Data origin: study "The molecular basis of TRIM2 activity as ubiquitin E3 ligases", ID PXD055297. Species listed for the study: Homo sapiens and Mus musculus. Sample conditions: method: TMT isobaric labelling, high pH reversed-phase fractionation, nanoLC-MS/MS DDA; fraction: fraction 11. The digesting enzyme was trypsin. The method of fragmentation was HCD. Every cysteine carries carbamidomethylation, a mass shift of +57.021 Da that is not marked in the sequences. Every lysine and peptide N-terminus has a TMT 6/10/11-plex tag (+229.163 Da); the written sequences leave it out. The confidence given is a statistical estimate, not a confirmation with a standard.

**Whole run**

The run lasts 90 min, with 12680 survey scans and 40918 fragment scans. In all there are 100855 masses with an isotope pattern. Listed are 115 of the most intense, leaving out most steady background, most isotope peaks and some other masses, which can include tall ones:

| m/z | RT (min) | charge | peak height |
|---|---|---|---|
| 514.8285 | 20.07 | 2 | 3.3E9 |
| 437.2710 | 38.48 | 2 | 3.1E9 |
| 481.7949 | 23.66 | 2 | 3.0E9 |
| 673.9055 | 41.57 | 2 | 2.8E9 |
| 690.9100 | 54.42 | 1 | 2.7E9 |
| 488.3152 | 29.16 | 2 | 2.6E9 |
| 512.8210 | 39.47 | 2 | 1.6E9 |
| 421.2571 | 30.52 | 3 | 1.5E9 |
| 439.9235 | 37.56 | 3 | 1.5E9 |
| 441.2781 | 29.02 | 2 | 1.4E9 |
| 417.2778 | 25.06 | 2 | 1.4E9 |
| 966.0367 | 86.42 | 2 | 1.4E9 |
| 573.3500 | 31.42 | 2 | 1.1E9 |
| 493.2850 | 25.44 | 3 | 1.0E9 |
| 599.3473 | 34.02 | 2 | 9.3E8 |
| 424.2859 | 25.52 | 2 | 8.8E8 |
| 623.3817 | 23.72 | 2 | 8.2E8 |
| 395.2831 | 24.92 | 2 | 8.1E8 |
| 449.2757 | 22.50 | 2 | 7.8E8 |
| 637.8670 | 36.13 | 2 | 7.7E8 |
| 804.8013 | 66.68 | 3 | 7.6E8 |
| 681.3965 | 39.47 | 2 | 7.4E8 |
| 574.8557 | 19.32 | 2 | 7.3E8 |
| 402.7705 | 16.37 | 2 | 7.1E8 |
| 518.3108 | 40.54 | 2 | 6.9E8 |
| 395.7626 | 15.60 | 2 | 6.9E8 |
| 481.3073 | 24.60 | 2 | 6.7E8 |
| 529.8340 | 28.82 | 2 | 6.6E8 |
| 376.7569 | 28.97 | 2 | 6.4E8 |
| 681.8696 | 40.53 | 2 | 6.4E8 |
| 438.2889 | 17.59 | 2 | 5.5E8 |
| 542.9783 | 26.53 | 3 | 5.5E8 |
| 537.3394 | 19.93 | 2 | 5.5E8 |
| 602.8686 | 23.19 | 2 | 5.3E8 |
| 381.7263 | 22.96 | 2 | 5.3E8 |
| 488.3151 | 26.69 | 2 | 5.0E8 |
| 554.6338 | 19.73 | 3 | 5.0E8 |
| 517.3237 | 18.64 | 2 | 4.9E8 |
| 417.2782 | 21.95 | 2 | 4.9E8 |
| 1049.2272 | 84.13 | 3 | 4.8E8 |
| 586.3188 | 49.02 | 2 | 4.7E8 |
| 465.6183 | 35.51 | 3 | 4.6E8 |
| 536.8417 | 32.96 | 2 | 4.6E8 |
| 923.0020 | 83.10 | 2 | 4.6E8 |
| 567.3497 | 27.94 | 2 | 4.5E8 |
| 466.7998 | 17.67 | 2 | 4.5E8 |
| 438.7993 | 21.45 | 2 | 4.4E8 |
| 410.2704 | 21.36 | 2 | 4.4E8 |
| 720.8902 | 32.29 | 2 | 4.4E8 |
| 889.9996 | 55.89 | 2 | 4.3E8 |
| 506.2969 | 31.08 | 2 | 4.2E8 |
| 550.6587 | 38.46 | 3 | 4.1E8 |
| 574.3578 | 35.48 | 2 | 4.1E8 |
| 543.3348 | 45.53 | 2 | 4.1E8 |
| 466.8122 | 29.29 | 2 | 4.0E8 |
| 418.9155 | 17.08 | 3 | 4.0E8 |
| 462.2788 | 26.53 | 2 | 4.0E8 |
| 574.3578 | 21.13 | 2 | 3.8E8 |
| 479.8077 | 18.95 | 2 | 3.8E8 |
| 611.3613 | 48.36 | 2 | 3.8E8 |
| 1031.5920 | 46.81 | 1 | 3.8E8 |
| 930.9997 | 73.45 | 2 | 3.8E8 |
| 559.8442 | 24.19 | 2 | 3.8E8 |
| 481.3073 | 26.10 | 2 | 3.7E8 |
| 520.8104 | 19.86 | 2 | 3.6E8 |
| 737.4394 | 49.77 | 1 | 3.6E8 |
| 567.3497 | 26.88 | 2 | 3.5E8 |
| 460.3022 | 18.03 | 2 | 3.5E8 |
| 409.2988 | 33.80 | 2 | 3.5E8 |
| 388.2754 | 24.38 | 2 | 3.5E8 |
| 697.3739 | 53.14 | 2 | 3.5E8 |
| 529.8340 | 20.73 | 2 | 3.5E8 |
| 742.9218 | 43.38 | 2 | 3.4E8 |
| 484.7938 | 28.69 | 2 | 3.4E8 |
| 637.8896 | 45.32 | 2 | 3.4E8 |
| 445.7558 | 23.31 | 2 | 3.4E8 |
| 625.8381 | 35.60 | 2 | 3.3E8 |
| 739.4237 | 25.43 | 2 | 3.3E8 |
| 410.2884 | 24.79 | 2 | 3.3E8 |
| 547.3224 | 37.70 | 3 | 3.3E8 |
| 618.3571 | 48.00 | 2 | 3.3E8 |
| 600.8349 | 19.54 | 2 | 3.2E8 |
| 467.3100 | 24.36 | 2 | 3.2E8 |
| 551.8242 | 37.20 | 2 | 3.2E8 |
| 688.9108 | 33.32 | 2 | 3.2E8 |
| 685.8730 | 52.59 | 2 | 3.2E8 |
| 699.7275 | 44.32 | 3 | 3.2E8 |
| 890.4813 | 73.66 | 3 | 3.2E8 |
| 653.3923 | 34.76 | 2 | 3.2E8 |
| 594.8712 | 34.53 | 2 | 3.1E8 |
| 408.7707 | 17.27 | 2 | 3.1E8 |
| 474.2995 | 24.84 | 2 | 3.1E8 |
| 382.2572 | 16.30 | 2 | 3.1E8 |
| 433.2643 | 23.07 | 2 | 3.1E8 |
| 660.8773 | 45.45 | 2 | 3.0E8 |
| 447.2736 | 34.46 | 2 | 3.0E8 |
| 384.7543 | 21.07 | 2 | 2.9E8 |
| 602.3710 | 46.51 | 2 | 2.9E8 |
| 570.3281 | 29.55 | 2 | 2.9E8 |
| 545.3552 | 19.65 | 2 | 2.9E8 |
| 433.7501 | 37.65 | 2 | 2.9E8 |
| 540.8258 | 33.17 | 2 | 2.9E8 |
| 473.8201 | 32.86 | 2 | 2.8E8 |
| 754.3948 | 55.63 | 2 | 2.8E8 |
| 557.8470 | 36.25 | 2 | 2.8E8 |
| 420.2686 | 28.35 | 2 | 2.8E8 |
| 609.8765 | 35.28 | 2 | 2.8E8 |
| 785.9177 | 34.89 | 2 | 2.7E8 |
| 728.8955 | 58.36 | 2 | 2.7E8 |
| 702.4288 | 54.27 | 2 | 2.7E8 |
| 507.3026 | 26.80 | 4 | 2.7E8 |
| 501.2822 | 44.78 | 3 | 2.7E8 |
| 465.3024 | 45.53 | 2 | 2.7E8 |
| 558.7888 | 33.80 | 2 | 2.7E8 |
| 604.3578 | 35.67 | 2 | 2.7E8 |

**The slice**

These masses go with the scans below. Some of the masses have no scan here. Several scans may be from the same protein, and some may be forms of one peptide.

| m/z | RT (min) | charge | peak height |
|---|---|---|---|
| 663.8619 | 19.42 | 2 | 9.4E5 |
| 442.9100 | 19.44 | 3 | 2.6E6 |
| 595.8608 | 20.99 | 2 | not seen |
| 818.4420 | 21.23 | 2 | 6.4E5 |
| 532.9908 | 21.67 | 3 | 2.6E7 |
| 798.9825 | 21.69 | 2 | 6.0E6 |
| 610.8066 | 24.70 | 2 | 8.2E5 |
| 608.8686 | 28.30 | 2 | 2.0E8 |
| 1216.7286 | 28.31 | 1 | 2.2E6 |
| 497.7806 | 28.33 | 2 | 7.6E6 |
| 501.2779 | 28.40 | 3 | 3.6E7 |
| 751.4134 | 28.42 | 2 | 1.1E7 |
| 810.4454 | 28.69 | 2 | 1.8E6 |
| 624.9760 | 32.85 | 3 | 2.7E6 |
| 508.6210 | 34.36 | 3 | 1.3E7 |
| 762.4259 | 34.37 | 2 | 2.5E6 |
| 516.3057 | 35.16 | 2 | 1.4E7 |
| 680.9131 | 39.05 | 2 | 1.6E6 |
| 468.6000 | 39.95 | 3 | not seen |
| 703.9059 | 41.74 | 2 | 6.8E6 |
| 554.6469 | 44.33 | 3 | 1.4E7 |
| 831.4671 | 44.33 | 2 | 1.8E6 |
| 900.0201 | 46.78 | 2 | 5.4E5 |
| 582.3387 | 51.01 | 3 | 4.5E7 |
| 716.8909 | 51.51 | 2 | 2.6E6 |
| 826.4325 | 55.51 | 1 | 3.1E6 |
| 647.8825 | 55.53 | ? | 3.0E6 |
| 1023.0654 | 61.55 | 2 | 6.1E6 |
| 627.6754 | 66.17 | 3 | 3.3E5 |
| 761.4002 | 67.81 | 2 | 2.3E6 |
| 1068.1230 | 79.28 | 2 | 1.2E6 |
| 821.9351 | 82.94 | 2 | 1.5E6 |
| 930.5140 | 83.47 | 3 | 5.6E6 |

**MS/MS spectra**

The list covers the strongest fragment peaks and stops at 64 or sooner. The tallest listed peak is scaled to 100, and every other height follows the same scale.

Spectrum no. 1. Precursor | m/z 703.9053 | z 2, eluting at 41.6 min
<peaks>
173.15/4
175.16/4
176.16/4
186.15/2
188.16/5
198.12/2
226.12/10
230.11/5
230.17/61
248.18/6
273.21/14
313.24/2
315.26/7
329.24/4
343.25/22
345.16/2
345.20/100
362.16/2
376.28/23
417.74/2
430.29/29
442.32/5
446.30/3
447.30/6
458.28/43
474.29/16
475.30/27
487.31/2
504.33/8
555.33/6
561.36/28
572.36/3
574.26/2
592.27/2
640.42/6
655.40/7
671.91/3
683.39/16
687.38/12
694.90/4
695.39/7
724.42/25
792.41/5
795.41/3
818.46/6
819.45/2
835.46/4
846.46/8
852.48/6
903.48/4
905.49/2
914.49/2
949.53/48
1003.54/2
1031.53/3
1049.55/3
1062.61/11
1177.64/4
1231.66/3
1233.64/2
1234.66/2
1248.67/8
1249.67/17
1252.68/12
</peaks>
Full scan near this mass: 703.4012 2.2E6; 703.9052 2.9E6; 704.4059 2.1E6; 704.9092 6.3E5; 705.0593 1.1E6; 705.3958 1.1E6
Peptide call: DLPQYGQK
Confidence: 99%
What each peak is: internal-PQ-CO = 198.12 | internal-PQ = 226.12 | cleaved tag = 230.17 | b1 = 345.20 | y1 = 376.28 | a2 = 430.29 | b2 = 458.28 | y2-NH3 = 487.31 | y2 = 504.33 | b3 = 555.33 | y3 = 561.36 | internal-PQYGQ = 574.26 | a4 = 655.40 | b4 = 683.39 | prec-H2O^2 = 694.90 | prec-NH3^2 = 695.39 | y4 = 724.42 | a5 = 818.46 | y5-NH3 = 835.46 | b5 = 846.46 | y5 = 852.48 | b6 = 903.48 | y6 = 949.53 | a7 = 1003.54 | b7 = 1031.53 | y7 = 1062.61

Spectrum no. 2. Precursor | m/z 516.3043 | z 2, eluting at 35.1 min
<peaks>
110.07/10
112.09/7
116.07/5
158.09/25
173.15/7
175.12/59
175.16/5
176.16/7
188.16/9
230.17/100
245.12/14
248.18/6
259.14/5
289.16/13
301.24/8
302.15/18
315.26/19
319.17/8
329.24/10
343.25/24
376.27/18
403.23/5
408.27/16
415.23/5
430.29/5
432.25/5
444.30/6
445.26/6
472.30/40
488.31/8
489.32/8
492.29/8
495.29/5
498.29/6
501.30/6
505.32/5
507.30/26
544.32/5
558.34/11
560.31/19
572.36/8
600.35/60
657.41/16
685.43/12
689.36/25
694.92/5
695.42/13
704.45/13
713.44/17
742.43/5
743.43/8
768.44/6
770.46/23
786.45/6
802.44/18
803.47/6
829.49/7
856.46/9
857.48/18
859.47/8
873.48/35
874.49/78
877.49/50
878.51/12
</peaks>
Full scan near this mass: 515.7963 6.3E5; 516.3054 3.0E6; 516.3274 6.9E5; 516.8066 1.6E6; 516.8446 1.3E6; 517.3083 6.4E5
Peptide call: LEQLGSR
Confidence: 98%
What each peak is: R-NH3 immonium = 112.09 | y1-NH3 = 158.09 | y1 = 175.12 | cleaved tag = 230.17 | y2-NH3 = 245.12 | y3-NH3 = 302.15 | a1 = 315.26 | y3 = 319.17 | b1 = 343.25 | y4-NH3 = 415.23 | a2 = 444.30 | b2 = 472.30 | prec-H2O^2 = 507.30 | y5 = 560.31 | a3 = 572.36 | b3 = 600.35 | y6 = 689.36 | b4-H2O = 695.42 | b4 = 713.44 | b5 = 770.46

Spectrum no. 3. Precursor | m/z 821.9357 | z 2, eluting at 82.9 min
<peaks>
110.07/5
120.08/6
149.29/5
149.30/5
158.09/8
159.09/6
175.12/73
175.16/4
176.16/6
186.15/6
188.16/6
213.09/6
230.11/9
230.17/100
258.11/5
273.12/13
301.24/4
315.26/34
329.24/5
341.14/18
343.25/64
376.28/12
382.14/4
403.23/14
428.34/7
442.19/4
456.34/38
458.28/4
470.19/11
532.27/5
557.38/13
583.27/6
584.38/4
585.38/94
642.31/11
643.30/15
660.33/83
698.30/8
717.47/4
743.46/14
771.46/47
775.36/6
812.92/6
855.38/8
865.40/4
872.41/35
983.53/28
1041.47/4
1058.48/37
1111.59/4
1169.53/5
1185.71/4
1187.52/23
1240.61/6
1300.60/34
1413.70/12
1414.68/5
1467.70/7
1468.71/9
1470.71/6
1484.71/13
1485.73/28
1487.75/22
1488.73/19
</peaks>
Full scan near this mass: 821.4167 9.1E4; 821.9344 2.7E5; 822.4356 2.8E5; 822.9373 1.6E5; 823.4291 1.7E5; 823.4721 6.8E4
Peptide call: LLEWPDQELDR
Confidence: 99%
What each peak is: y1-NH3 = 158.09 | W immonium = 159.09 | y1 = 175.12 | internal-PD = 213.09 | internal-QE-CO = 230.11 | cleaved tag = 230.17 | internal-QE = 258.11 | y2-NH3 = 273.12 | a1 = 315.26 | internal-PDQ = 341.14 | b1 = 343.25 | y3 = 403.23 | a2 = 428.34 | b2 = 456.34 | internal-PDQE = 470.19 | y4 = 532.27 | a3 = 557.38 | internal-PDQEL = 583.27 | b3 = 585.38 | y5-H2O = 642.31 | y5-NH3 = 643.30 | y5 = 660.33 | internal-PDQELD = 698.30 | a4 = 743.46 | b4 = 771.46 | y6 = 775.36 | prec-H2O^2 = 812.92 | y7-NH3 = 855.38 | y7 = 872.41 | b6 = 983.53 | y8-NH3 = 1041.47 | y8 = 1058.48 | b7 = 1111.59 | y9-H2O = 1169.53 | y9 = 1187.52 | y10 = 1300.60

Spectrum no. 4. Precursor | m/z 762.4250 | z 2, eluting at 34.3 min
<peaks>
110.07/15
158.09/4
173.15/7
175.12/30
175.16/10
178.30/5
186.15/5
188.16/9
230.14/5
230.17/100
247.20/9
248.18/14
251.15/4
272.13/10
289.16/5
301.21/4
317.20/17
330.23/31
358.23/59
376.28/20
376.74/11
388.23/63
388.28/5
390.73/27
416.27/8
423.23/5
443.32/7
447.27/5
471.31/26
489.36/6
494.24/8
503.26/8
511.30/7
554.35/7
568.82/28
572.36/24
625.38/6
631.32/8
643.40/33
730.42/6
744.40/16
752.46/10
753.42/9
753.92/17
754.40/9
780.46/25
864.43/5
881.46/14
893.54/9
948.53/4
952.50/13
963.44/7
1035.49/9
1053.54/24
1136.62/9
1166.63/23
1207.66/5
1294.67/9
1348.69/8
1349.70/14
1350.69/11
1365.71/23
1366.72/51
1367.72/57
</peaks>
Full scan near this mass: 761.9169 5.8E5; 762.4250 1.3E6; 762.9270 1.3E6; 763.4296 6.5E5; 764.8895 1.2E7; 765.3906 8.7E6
Peptide call: QLTAHLQDVNR
Confidence: 99%
What each peak is: H immonium = 110.07 | y1-NH3 = 158.09 | y1 = 175.12 | cleaved tag = 230.17 | internal-HL = 251.15 | y2-NH3 = 272.13 | y2 = 289.16 | a1 = 330.23 | b1 = 358.23 | y3 = 388.23 | b5^2 = 390.73 | internal-LTAH = 423.23 | a2 = 443.32 | b6^2 = 447.27 | b2 = 471.31 | internal-HLQD = 494.24 | y4 = 503.26 | b7^2 = 511.30 | b3-H2O = 554.35 | b8^2 = 568.82 | b3 = 572.36 | b4-H2O = 625.38 | y5 = 631.32 | b4 = 643.40 | y6 = 744.40 | a5 = 752.46 | prec-H2O^2 = 753.42 | prec-NH3^2 = 753.92 | b5 = 780.46 | y7-NH3 = 864.43 | y7 = 881.46 | b6 = 893.54 | y8 = 952.50 | y9 = 1053.54 | b8 = 1136.62 | y10 = 1166.63

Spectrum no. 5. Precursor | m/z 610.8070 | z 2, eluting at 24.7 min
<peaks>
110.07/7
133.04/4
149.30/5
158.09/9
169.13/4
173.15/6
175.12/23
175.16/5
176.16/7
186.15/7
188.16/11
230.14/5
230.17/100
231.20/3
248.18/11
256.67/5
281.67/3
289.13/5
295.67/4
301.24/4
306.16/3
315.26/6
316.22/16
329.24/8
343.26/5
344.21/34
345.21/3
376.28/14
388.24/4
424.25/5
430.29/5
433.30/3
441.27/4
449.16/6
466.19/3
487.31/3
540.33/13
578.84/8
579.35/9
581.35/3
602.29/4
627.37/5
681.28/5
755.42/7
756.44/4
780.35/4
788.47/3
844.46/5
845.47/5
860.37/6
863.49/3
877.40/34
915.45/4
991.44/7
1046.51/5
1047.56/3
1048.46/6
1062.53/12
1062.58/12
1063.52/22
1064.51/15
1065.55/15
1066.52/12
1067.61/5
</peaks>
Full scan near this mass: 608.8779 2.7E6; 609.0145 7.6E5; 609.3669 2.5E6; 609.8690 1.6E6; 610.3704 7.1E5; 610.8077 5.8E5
Peptide call: NPVSQCMR
Confidence: 99%
What each peak is: C(cam) immonium = 133.04 | y1-NH3 = 158.09 | y1 = 175.12 | cleaved tag = 230.17 | y2-NH3 = 289.13 | y2 = 306.16 | a1 = 316.22 | b1 = 344.21 | b2 = 441.27 | y3-NH3 = 449.16 | y3 = 466.19 | b3 = 540.33 | prec-NH3^2 = 602.29 | b4 = 627.37 | y5 = 681.28 | b5 = 755.42 | y6 = 780.35 | y7-NH3 = 860.37 | y7 = 877.40 | b6 = 915.45 | b7 = 1046.51

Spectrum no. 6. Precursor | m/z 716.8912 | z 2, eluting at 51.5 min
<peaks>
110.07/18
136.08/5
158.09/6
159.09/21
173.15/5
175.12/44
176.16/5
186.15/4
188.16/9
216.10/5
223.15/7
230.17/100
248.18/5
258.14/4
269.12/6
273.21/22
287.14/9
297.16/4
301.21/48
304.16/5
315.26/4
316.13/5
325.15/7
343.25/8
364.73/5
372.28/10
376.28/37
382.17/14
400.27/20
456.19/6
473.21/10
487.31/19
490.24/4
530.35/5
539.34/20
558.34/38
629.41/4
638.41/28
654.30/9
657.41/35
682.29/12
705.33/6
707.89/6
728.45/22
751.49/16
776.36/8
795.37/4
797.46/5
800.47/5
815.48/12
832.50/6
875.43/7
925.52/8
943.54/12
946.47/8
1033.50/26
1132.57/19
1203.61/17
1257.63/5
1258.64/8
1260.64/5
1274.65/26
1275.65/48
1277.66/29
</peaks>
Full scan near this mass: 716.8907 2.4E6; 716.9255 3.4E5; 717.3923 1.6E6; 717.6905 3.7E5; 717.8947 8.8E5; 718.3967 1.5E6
Peptide call: AVSAVASQWER
Confidence: 99%
What each peak is: y1-NH3 = 158.09 | W immonium = 159.09 | y1 = 175.12 | internal-SQ = 216.10 | cleaved tag = 230.17 | internal-VSA = 258.14 | a1 = 273.21 | y2-NH3 = 287.14 | b1 = 301.21 | y2 = 304.16 | internal-WE = 316.13 | a2 = 372.28 | b2 = 400.27 | y3-NH3 = 473.21 | b3 = 487.31 | y3 = 490.24 | a4 = 530.35 | b4 = 558.34 | a5 = 629.41 | b5 = 657.41 | y5 = 705.33 | prec-H2O^2 = 707.89 | b6 = 728.45 | y6 = 776.36 | b7-H2O = 797.46 | b7 = 815.48 | y7 = 875.43 | b8-H2O = 925.52 | b8 = 943.54 | y8 = 946.47 | y9 = 1033.50 | y10 = 1132.57

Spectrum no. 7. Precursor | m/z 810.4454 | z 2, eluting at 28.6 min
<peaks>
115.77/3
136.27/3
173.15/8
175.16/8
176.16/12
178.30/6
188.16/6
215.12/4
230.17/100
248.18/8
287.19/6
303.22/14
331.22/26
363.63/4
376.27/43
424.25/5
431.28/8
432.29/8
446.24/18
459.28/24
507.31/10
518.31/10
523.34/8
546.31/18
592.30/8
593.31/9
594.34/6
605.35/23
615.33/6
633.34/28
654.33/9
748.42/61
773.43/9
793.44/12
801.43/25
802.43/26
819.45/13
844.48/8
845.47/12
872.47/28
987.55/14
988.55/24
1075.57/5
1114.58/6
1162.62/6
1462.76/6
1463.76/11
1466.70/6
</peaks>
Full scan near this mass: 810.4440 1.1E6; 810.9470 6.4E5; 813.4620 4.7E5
Peptide call: TQSSPAAPGSMK
Confidence: 99%
What each peak is: cleaved tag = 230.17 | a1 = 303.22 | b1 = 331.22 | y1 = 376.27 | a2 = 431.28 | b2 = 459.28 | y2 = 507.31 | a3 = 518.31 | b3 = 546.31 | y3 = 594.34 | a4 = 605.35 | b4-H2O = 615.33 | b4 = 633.34 | y5 = 748.42 | a6 = 773.43 | b6 = 801.43 | y6-NH3 = 802.43 | y6 = 819.45 | a7 = 844.48 | b7 = 872.47 | y8 = 987.55

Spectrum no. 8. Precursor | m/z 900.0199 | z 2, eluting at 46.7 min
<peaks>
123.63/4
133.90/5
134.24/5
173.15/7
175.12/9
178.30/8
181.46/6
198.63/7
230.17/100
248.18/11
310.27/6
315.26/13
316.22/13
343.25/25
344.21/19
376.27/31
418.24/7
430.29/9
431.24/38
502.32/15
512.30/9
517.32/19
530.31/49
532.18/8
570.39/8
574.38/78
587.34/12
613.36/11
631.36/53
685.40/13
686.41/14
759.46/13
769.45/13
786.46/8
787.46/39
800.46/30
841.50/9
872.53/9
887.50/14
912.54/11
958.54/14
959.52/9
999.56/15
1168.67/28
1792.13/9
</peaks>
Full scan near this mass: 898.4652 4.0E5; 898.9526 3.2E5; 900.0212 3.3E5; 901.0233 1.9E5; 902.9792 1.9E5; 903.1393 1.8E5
Peptide call: NSVTPLASPEPTK
Confidence: 99%
What each peak is: cleaved tag = 230.17 | a1 = 316.22 | b1 = 344.21 | y1 = 376.27 | b2 = 431.24 | a3 = 502.32 | b3-H2O = 512.30 | b3 = 530.31 | y3 = 574.38 | b4-H2O = 613.36 | b4 = 631.36 | y4-H2O = 685.40 | y5 = 800.46 | b6 = 841.50 | y6 = 887.50 | b7 = 912.54 | y7 = 958.54 | b8 = 999.56 | y9 = 1168.67

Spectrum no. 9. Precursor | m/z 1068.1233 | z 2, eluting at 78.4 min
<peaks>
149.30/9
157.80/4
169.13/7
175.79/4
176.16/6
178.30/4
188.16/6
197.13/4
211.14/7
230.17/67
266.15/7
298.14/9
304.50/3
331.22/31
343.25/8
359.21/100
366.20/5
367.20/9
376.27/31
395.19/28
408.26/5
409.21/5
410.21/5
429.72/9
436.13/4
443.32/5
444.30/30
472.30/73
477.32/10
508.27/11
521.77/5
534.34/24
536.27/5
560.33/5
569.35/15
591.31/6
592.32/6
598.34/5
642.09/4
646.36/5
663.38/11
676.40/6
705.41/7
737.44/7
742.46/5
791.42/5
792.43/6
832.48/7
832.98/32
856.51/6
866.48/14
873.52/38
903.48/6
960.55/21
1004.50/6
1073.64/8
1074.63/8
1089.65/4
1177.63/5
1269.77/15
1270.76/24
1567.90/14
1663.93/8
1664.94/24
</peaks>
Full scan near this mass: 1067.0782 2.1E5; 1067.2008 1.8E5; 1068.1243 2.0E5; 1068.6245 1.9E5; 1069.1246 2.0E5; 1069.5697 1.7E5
Peptide call: ELPPAEPVLSPLEGTK
Confidence: 99%
What each peak is: internal-PV-CO = 169.13 | internal-PV = 197.13 | internal-LP = 211.14 | cleaved tag = 230.17 | internal-PPA = 266.15 | internal-PAE = 298.14 | a1 = 331.22 | b1 = 359.21 | y1 = 376.27 | internal-PPAE = 395.19 | a2 = 444.30 | b2 = 472.30 | y2 = 477.32 | y3 = 534.34 | b3 = 569.35 | internal-PPAEPV = 591.31 | y4-NH3 = 646.36 | y4 = 663.38 | b5 = 737.44 | y14^2 = 832.48 | b6 = 866.48 | y6 = 873.52 | y7 = 960.55 | y8 = 1073.64 | y10 = 1269.77 | y14 = 1663.93

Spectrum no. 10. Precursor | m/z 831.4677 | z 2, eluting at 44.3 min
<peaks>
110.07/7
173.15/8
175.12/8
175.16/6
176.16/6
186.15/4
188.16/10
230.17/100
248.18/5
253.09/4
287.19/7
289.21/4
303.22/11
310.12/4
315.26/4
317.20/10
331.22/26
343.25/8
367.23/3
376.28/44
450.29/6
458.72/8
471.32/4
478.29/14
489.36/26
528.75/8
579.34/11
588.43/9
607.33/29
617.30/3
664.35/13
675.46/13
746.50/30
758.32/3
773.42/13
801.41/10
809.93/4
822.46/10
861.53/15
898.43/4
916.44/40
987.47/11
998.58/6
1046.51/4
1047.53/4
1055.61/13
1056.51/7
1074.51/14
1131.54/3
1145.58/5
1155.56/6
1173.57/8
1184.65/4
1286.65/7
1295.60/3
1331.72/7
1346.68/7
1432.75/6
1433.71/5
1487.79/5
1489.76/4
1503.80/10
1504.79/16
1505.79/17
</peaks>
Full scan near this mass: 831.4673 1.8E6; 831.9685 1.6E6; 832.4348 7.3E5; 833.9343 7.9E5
Peptide call: TFEGHDASVLK
Confidence: 99%
What each peak is: H immonium = 110.07 | cleaved tag = 230.17 | internal-HD = 253.09 | a1 = 303.22 | internal-GHD = 310.12 | b1 = 331.22 | y1 = 376.28 | a2 = 450.29 | b6^2 = 458.72 | b2 = 478.29 | y2 = 489.36 | b8-H2O^2 = 528.75 | a3 = 579.34 | y3 = 588.43 | b3 = 607.33 | b4 = 664.35 | y4 = 675.46 | y5 = 746.50 | a5 = 773.42 | b5 = 801.41 | prec-H2O^2 = 822.46 | y6 = 861.53 | b6-H2O = 898.43 | b6 = 916.44 | b7 = 987.47 | y7 = 998.58 | a8 = 1046.51 | y8 = 1055.61 | b8 = 1074.51 | a9 = 1145.58 | b9-H2O = 1155.56 | b9 = 1173.57 | y9 = 1184.65 | b10 = 1286.65 | y10 = 1331.72

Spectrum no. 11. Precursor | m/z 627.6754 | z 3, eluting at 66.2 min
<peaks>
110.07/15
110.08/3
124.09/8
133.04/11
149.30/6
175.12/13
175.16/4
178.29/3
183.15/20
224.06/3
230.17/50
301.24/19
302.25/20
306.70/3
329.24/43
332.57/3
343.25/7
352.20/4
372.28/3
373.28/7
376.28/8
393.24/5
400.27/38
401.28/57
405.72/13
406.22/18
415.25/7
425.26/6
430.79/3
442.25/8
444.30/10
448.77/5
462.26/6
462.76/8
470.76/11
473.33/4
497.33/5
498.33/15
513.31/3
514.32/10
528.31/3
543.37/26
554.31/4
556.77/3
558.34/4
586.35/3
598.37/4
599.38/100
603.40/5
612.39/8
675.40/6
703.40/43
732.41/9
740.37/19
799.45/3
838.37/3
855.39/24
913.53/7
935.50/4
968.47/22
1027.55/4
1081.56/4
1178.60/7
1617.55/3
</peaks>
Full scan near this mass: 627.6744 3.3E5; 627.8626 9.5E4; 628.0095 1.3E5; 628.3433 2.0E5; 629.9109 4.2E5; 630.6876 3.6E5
Peptide call: LTVCPIIDGEEHLR
Confidence: 99%
What each peak is: H immonium = 110.07 | C(cam) immonium = 133.04 | y1 = 175.12 | cleaved tag = 230.17 | b1 = 343.25 | y3 = 425.26 | b2 = 444.30 | b3 = 543.37 | a4 = 675.40 | b4 = 703.40 | y6 = 740.37 | y7-NH3 = 838.37 | y7 = 855.39 | b6 = 913.53 | y8 = 968.47 | y9 = 1081.56 | y10 = 1178.60

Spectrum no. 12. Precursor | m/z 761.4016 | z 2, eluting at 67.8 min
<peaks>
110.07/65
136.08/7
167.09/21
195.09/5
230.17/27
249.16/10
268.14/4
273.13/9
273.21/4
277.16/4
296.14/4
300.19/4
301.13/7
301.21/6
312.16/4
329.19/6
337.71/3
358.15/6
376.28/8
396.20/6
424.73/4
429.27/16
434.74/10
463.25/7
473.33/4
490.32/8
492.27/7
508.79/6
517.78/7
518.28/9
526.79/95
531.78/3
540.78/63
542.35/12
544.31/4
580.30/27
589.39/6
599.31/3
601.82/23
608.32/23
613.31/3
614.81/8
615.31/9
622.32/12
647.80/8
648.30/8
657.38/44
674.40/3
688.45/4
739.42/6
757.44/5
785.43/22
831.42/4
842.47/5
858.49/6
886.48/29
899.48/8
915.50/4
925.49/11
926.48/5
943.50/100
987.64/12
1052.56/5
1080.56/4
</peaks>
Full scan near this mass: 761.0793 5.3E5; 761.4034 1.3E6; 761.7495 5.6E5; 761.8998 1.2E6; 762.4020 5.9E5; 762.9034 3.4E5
Peptide call: AQLDQTGHYLF
Confidence: 99%
What each peak is: H immonium = 110.07 | Y immonium = 136.08 | internal-GH-CO = 167.09 | internal-GH = 195.09 | cleaved tag = 230.17 | internal-YL-CO = 249.16 | internal-HY-CO = 273.13 | a1 = 273.21 | internal-YL = 277.16 | internal-TGH = 296.14 | internal-HY = 301.13 | b1 = 301.21 | internal-GHY = 358.15 | b2 = 429.27 | b8-H2O^2 = 531.78 | b8^2 = 540.78 | b3 = 542.35 | b9-H2O^2 = 613.31 | b9^2 = 622.32 | b4 = 657.38 | a5 = 757.44 | b5 = 785.43 | a6 = 858.49 | b6 = 886.48 | a7 = 915.50 | b7-H2O = 925.49 | b7-NH3 = 926.48 | b7 = 943.50 | a8 = 1052.56 | b8 = 1080.56

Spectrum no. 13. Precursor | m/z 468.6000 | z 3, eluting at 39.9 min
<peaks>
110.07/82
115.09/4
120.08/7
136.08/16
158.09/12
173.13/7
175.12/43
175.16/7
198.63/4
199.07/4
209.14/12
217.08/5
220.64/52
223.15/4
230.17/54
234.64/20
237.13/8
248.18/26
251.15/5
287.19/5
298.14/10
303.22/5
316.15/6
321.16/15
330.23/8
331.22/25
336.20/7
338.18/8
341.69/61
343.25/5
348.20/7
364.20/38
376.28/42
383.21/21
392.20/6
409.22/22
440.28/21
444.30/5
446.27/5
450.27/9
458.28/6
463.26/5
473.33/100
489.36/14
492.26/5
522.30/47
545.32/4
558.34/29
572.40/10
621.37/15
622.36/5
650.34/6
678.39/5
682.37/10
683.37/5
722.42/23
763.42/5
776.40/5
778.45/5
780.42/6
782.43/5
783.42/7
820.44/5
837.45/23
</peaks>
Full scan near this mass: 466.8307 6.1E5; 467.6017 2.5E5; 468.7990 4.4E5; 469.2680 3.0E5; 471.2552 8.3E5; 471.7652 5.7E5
Peptide call: THVDTVLAYR
Confidence: 99%
What each peak is: H immonium = 110.07 | Y immonium = 136.08 | y1-NH3 = 158.09 | y1 = 175.12 | internal-DT-H2O = 199.07 | internal-HV-CO = 209.14 | internal-DT = 217.08 | cleaved tag = 230.17 | b2^2 = 234.64 | internal-HV = 237.13 | internal-VDT-H2O = 298.14 | a1 = 303.22 | internal-VDT = 316.15 | y2-NH3 = 321.16 | b1 = 331.22 | y2 = 338.18 | b4^2 = 341.69 | b5-H2O^2 = 383.21 | y3 = 409.22 | a2 = 440.28 | b2-H2O = 450.27 | y4 = 522.30 | y5 = 621.37 | b4 = 682.37 | y6 = 722.42 | b5 = 783.42 | y7 = 837.45

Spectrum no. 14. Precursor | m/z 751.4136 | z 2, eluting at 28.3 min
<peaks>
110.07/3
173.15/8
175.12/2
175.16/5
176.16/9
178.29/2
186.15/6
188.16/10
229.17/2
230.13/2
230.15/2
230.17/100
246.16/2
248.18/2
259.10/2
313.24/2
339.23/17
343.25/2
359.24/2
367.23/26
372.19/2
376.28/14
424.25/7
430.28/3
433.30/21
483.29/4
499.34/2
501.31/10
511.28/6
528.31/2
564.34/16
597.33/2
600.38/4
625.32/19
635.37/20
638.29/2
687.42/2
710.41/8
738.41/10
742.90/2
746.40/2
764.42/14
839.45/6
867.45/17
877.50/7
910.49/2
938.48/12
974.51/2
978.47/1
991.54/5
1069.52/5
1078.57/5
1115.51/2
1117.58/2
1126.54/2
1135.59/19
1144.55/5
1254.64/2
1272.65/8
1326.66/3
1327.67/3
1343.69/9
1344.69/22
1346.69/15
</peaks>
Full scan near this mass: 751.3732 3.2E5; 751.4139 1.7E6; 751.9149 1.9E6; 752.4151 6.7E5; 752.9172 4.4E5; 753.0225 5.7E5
Peptide call: HGSNLEAMGK
Confidence: 99%
What each peak is: H immonium = 110.07 | cleaved tag = 230.17 | internal-GSN = 259.10 | a1 = 339.23 | b1 = 367.23 | internal-GSNL = 372.19 | y1 = 376.28 | b2 = 424.25 | y2 = 433.30 | a3 = 483.29 | b3 = 511.28 | y3 = 564.34 | a4 = 597.33 | b4 = 625.32 | y4 = 635.37 | a5 = 710.41 | b5 = 738.41 | prec-NH3^2 = 742.90 | y5-H2O = 746.40 | y5 = 764.42 | a6 = 839.45 | b6 = 867.45 | y6 = 877.50 | a7 = 910.49 | b7 = 938.48 | y7-NH3 = 974.51 | y7 = 991.54 | b8 = 1069.52 | y8 = 1078.57 | y9-H2O = 1117.58 | b9 = 1126.54 | y9 = 1135.59

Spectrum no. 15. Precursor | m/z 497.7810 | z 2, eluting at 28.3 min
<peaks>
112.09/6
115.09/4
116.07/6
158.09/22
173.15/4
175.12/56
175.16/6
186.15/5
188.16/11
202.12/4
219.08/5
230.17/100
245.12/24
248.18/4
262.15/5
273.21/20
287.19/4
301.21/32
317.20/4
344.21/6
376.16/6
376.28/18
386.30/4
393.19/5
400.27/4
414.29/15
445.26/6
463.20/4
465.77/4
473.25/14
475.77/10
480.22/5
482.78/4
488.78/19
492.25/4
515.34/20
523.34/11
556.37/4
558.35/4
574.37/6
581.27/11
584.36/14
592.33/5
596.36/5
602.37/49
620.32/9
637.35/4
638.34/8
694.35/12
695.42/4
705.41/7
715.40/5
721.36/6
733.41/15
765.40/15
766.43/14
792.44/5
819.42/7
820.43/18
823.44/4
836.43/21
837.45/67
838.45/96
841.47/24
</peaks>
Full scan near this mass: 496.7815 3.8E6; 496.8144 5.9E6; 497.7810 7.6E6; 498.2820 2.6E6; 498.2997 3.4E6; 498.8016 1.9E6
Peptide call: ALTSMSR
Confidence: 99%
What each peak is: R-NH3 immonium = 112.09 | y1-NH3 = 158.09 | y1 = 175.12 | cleaved tag = 230.17 | y2-NH3 = 245.12 | y2 = 262.15 | a1 = 273.21 | b1 = 301.21 | y3-NH3 = 376.16 | a2 = 386.30 | y3 = 393.19 | b2 = 414.29 | y4-NH3 = 463.20 | y4 = 480.22 | prec-H2O^2 = 488.78 | b3 = 515.34 | a4 = 574.37 | y5 = 581.27 | b4-H2O = 584.36 | b4 = 602.37 | y6 = 694.35 | a5 = 705.41 | b5-H2O = 715.40 | b5 = 733.41

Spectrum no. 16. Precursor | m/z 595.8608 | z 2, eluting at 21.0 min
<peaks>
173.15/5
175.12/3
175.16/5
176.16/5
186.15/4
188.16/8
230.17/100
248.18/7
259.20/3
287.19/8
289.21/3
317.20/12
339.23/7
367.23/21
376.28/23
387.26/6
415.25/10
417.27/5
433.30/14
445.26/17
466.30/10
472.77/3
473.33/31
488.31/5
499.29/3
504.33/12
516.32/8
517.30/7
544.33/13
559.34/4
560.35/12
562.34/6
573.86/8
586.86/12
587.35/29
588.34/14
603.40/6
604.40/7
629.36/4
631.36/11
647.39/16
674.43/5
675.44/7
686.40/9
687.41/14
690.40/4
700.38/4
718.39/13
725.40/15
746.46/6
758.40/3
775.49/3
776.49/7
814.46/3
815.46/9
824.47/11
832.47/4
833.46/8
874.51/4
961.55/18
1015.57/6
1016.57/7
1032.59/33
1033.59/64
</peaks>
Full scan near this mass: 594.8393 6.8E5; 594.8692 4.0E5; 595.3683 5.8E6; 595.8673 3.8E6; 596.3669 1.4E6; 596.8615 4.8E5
Peptide call: SQVSSPK
Confidence: 99%
What each peak is: cleaved tag = 230.17 | a1 = 289.21 | b1 = 317.20 | y1 = 376.28 | a2 = 417.27 | b2 = 445.26 | y2 = 473.33 | b3 = 544.33 | y3 = 560.35 | prec-H2O^2 = 586.86 | prec-NH3^2 = 587.35 | b4 = 631.36 | y4 = 647.39 | a5 = 690.40 | b5-H2O = 700.38 | b5 = 718.39 | y5 = 746.46
Likely co-fragmented peptide: GQTAVQK, charge 2, m/z 595.37; its peaks: b2 = 415.25 | y2 = 504.33 | y3 = 603.40 | b5 = 686.40 | y5 = 775.49 | b6 = 814.46

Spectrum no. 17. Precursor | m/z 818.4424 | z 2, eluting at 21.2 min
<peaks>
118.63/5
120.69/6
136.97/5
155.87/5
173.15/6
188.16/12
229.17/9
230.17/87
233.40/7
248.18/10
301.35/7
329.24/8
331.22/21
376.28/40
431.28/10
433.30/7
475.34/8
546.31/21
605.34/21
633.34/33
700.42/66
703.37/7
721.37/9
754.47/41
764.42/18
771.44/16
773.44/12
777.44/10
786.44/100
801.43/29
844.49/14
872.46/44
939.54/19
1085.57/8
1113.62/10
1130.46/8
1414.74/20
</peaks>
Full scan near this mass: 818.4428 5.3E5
Relative to scan 7, this peptide measures about 15.99 Da heavier. Recurring here: that scan's b1, b3, b4, b6, b7 and y1. Moved by the same mass: that scan's y5 to 764.42.
Peptide call: TQSSPAAPGSM[Oxidation]K
Confidence: 99%
What each peak is: cleaved tag = 230.17 | b1 = 331.22 | y1 = 376.28 | a2 = 431.28 | b3 = 546.31 | a4 = 605.34 | b4 = 633.34 | y5-CH4SO = 700.42 | y5 = 764.42 | a6 = 773.44 | prec-CH4SO^2 = 786.44 | b6 = 801.43 | b7 = 872.46 | y8-CH4SO = 939.54 | y10-CH4SO = 1113.62

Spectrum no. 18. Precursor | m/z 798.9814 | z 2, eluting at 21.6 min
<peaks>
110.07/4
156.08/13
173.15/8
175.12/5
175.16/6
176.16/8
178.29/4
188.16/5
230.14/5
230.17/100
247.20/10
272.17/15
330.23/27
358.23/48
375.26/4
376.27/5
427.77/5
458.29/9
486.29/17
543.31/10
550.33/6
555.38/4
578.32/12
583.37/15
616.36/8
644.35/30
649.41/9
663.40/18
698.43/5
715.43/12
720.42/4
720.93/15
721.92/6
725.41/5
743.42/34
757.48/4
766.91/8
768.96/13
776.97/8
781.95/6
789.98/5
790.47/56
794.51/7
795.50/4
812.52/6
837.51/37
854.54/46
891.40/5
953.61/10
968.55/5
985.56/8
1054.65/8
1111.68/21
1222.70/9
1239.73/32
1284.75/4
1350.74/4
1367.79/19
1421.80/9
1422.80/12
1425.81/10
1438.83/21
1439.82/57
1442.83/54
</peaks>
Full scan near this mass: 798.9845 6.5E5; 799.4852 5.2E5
Peptide call: QQGTVPQKPR
Confidence: 99%
What each peak is: y1 = 175.12 | cleaved tag = 230.17 | y2 = 272.17 | a1 = 330.23 | b1 = 358.23 | y5^2 = 427.77 | a2 = 458.29 | b2 = 486.29 | b3 = 543.31 | internal-PQK = 583.37 | a4 = 616.36 | b4 = 644.35 | b8^2 = 663.40 | a5 = 715.43 | b5-H2O = 725.41 | b5 = 743.42 | y4 = 757.48 | prec-H2O^2 = 789.98 | prec-NH3^2 = 790.47 | y5-NH3 = 837.51 | y5 = 854.54 | y6 = 953.61 | y7 = 1054.65 | y8 = 1111.68 | y9-NH3 = 1222.70 | y9 = 1239.73

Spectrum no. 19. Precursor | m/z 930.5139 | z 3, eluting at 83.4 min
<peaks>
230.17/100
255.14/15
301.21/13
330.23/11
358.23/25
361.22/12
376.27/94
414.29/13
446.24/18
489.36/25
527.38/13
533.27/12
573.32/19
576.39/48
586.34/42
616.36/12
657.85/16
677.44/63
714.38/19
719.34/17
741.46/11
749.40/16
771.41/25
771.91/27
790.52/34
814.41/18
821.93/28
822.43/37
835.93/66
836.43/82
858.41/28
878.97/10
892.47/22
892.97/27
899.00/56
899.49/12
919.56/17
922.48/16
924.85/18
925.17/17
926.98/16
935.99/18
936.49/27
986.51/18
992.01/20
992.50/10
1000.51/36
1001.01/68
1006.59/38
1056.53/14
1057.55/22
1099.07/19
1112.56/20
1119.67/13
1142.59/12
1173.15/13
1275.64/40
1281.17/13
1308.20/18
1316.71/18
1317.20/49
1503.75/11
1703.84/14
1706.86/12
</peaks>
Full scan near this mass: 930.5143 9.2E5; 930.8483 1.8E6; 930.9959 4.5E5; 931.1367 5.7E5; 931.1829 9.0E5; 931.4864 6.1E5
Peptide call: SESGERPQITINEISEITSIK
Confidence: 99%
What each peak is: cleaved tag = 230.17 | y1 = 376.27 | b2 = 446.24 | y2 = 489.36 | b3 = 533.27 | y3 = 576.39 | y9-NH3^2 = 616.36 | b10^2 = 657.85 | y4 = 677.44 | b11^2 = 714.38 | b5 = 719.34 | b12^2 = 771.41 | b12^2 iso1 = 771.91 | y5 = 790.52 | b13^2 = 835.93 | b13^2 iso1 = 836.43 | b6-NH3 = 858.41 | b14^2 = 892.47 | b14^2 iso1 = 892.97 | y6 = 919.56 | b15-H2O^2 = 926.98 | b15^2 = 935.99 | b15^2 iso1 = 936.49 | b16^2 = 1000.51 | b16^2 iso1 = 1001.01 | y7 = 1006.59 | b18-NH3^2 = 1099.07 | y8 = 1119.67

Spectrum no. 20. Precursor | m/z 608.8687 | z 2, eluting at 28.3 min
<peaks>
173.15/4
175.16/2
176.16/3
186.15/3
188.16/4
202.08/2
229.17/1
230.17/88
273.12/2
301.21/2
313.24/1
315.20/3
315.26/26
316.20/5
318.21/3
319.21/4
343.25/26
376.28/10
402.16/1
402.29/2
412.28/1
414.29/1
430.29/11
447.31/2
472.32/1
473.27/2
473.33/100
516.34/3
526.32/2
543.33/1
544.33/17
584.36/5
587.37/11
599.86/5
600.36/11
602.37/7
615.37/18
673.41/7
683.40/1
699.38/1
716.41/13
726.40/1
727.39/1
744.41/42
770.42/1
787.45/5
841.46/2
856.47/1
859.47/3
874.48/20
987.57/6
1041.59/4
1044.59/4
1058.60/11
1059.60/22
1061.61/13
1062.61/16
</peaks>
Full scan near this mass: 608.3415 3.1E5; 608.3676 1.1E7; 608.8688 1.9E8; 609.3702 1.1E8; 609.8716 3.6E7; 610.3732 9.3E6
Peptide call: ISNAEPK
Confidence: 99%
What each peak is: internal-SN = 202.08 | cleaved tag = 230.17 | internal-SNA = 273.12 | a1 = 315.26 | b1 = 343.25 | y1 = 376.28 | internal-SNAE = 402.16 | a2 = 402.29 | b2-H2O = 412.28 | b2 = 430.29 | y2 = 473.33 | a3 = 516.34 | b3-H2O = 526.32 | b3 = 544.33 | y3-H2O = 584.36 | a4 = 587.37 | prec-H2O^2 = 599.86 | prec-NH3^2 = 600.36 | y3 = 602.37 | b4 = 615.37 | y4 = 673.41 | a5 = 716.41 | b5-H2O = 726.40 | b5-NH3 = 727.39 | b5 = 744.41 | y5-NH3 = 770.42 | y5 = 787.45 | b6 = 841.46 | y6-H2O = 856.47 | y6 = 874.48

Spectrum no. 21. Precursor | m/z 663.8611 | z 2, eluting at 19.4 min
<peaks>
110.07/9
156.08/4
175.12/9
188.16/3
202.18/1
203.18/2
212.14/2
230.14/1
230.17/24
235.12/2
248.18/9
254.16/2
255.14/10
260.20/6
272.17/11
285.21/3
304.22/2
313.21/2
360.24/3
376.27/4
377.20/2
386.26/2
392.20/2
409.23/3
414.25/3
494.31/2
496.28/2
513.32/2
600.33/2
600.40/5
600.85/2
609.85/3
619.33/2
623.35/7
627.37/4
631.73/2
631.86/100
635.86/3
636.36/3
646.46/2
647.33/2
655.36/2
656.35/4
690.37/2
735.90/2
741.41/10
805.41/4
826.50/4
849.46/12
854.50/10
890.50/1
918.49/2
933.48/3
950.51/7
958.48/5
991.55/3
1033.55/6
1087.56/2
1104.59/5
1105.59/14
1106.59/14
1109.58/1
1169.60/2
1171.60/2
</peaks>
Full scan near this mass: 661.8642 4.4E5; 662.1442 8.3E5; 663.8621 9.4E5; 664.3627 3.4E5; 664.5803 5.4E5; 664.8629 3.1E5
Peptide call: M[Oxidation]TVNNLHPR
Confidence: 99%
What each peak is: H immonium = 110.07 | y1 = 175.12 | cleaved tag = 230.17 | y2-H2O = 254.16 | y2-NH3 = 255.14 | y2 = 272.17 | b1 = 377.20 | y3-NH3 = 392.20 | y3 = 409.23 | b2-CH4SO = 414.25 | b3-CH4SO = 513.32 | y5-NH3 = 619.33 | b4-CH4SO = 627.37 | prec-CH4SO^2 = 631.86 | y5 = 636.36 | prec-NH3^2 = 655.36 | b5-CH4SO = 741.41 | b5 = 805.41 | y7 = 849.46 | b6-CH4SO = 854.50 | a6 = 890.50 | b6 = 918.49 | y8-NH3 = 933.48 | y8 = 950.51 | b7-CH4SO = 991.55

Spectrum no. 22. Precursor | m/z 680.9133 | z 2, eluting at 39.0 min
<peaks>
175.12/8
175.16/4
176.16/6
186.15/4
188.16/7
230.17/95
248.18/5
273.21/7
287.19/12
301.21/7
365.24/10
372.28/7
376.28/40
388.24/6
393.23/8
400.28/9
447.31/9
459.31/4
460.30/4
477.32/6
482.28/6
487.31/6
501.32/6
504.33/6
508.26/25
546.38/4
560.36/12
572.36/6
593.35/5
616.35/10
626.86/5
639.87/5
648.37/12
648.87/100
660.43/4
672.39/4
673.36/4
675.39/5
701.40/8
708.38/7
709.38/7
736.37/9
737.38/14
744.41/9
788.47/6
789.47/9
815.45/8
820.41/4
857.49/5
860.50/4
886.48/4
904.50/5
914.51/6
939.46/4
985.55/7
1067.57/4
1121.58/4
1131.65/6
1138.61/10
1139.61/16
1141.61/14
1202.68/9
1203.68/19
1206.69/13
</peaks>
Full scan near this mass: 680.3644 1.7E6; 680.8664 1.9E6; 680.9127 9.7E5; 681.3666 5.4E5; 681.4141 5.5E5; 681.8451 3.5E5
Peptide call: GITAENVAK
Confidence: 99%
What each peak is: cleaved tag = 230.17 | b1 = 287.19 | a2 = 372.28 | y1 = 376.28 | b2 = 400.28 | y2 = 447.31 | b3 = 501.32 | y3 = 546.38 | b4 = 572.36 | y4 = 660.43 | prec-NH3^2 = 672.39 | b5 = 701.40 | y5 = 789.47 | b6 = 815.45 | y6 = 860.50 | b7 = 914.51 | b8 = 985.55

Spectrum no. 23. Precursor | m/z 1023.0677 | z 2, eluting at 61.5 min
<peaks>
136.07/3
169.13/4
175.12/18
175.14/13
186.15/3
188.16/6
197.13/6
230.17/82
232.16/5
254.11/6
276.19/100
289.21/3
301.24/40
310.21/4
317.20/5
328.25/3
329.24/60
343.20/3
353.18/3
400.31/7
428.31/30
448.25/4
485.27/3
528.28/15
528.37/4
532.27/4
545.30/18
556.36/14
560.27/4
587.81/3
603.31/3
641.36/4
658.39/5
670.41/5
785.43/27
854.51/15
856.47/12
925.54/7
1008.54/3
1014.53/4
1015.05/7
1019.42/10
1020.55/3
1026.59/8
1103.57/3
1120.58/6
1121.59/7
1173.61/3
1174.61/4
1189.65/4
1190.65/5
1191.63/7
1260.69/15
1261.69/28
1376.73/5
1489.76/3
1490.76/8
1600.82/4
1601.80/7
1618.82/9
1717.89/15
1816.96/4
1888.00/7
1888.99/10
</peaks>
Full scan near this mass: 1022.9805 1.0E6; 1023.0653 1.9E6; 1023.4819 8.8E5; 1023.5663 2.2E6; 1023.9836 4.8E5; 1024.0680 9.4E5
Peptide call: VVQNDAYTAPVLPSSVR
Confidence: 99%
What each peak is: Y immonium = 136.07 | internal-PV-CO = 169.13 | y1 = 175.12 | internal-PV = 197.13 | cleaved tag = 230.17 | a1 = 301.24 | internal-PVL = 310.21 | b1 = 329.24 | a2 = 400.31 | b2 = 428.31 | y5-NH3 = 528.28 | a3 = 528.37 | y5 = 545.30 | b3 = 556.36 | y6-NH3 = 641.36 | y6 = 658.39 | b4 = 670.41 | b5 = 785.43 | y8 = 854.51 | b6 = 856.47 | y9 = 925.54 | y10 = 1026.59 | b8 = 1120.58 | b8 iso1 = 1121.59 | b9-H2O = 1173.61 | b9-H2O iso1 = 1174.61 | y11 = 1189.65 | y11 iso1 = 1190.65 | b9 = 1191.63 | y12 = 1260.69 | y14 = 1489.76

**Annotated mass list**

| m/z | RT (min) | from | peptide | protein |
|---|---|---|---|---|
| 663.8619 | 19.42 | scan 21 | M[Oxidation]TVNNLHPR | Poldip3 |
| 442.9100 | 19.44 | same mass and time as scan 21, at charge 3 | M[Oxidation]TVNNLHPR | Poldip3 |
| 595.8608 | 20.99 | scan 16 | SQVSSPK | Fam193b |
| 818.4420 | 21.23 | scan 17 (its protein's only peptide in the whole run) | TQSSPAAPGSM[Oxidation]K | Hdac5 (rests on one peptide) |
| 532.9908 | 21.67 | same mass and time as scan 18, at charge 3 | QQGTVPQKPR | Poldip3 |
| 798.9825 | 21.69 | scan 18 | QQGTVPQKPR | Poldip3 |
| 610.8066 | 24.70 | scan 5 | NPVSQCMR | Tardbp |
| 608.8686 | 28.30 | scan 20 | ISNAEPK | Tardbp |
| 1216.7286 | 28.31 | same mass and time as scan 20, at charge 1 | ISNAEPK | Tardbp |
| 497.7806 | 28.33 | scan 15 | ALTSMSR | Poldip3 |
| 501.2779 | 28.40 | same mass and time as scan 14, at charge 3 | HGSNLEAMGK | Acat2 |
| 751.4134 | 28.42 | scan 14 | HGSNLEAMGK | Acat2 |
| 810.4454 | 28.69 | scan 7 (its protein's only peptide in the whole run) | TQSSPAAPGSMK | Hdac5 (rests on one peptide) |
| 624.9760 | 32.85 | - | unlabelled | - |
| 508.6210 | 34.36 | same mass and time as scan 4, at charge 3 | QLTAHLQDVNR | Dctn1 |
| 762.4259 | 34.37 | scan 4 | QLTAHLQDVNR | Dctn1 |
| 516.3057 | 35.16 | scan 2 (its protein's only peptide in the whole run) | LEQLGSR | Alg9 (rests on one peptide) |
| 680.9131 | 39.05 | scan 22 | GITAENVAK | Acat2 |
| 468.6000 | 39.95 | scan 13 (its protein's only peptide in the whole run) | THVDTVLAYR | Ift80 (rests on one peptide) |
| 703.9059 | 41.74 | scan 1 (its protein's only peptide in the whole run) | DLPQYGQK | Scai (rests on one peptide) |
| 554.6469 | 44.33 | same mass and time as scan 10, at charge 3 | TFEGHDASVLK | Tbl3 |
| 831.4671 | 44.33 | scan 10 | TFEGHDASVLK | Tbl3 |
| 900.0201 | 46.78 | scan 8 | NSVTPLASPEPTK | PFKFB3 |
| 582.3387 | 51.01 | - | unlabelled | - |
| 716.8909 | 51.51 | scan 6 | AVSAVASQWER | Osbpl1a (or a close relative) |
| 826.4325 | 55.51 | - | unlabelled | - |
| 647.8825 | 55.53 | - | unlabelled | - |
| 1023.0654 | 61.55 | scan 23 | VVQNDAYTAPVLPSSVR | Poldip3 |
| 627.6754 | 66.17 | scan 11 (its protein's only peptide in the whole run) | LTVCPIIDGEEHLR | Lrrc49 (rests on one peptide) |
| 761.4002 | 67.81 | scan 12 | AQLDQTGHYLF | Tbl3 |
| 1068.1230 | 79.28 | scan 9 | ELPPAEPVLSPLEGTK | Poldip3 |
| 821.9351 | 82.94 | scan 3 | LLEWPDQELDR | Fam193b |
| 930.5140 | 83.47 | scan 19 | SESGERPQITINEISEITSIK | Kat5 |

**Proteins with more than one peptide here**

- Scans 3 and 16: 2 peptides of Protein FAM193B (Fam193b, Q3U2K0). These scans cover residues 531-541 and 737-743 of its 892 residues.
- Scans 5 and 20: 2 peptides of TAR DNA-binding protein 43 (Tardbp, Q921F2). These scans cover residues 45-52 and 257-263 of its 414 residues.
- Scans 9, 15, 18, 21 and 23: 5 peptides of Polymerase delta-interacting protein 3 (Poldip3, Q8BG81). These scans cover residues 103-112, 230-246, 249-255 and 266-290 of its 420 residues.
- Scans 10 and 12: 2 peptides of Transducin beta-like protein 3 (Tbl3, Q8C4J7). These scans cover residues 30-40 and 558-568 of its 801 residues.
- Scans 14 and 22: 2 peptides of Acetyl-CoA acetyltransferase, cytosolic (Acat2, Q8CAY6). These scans cover residues 161-169 and 224-233 of its 397 residues.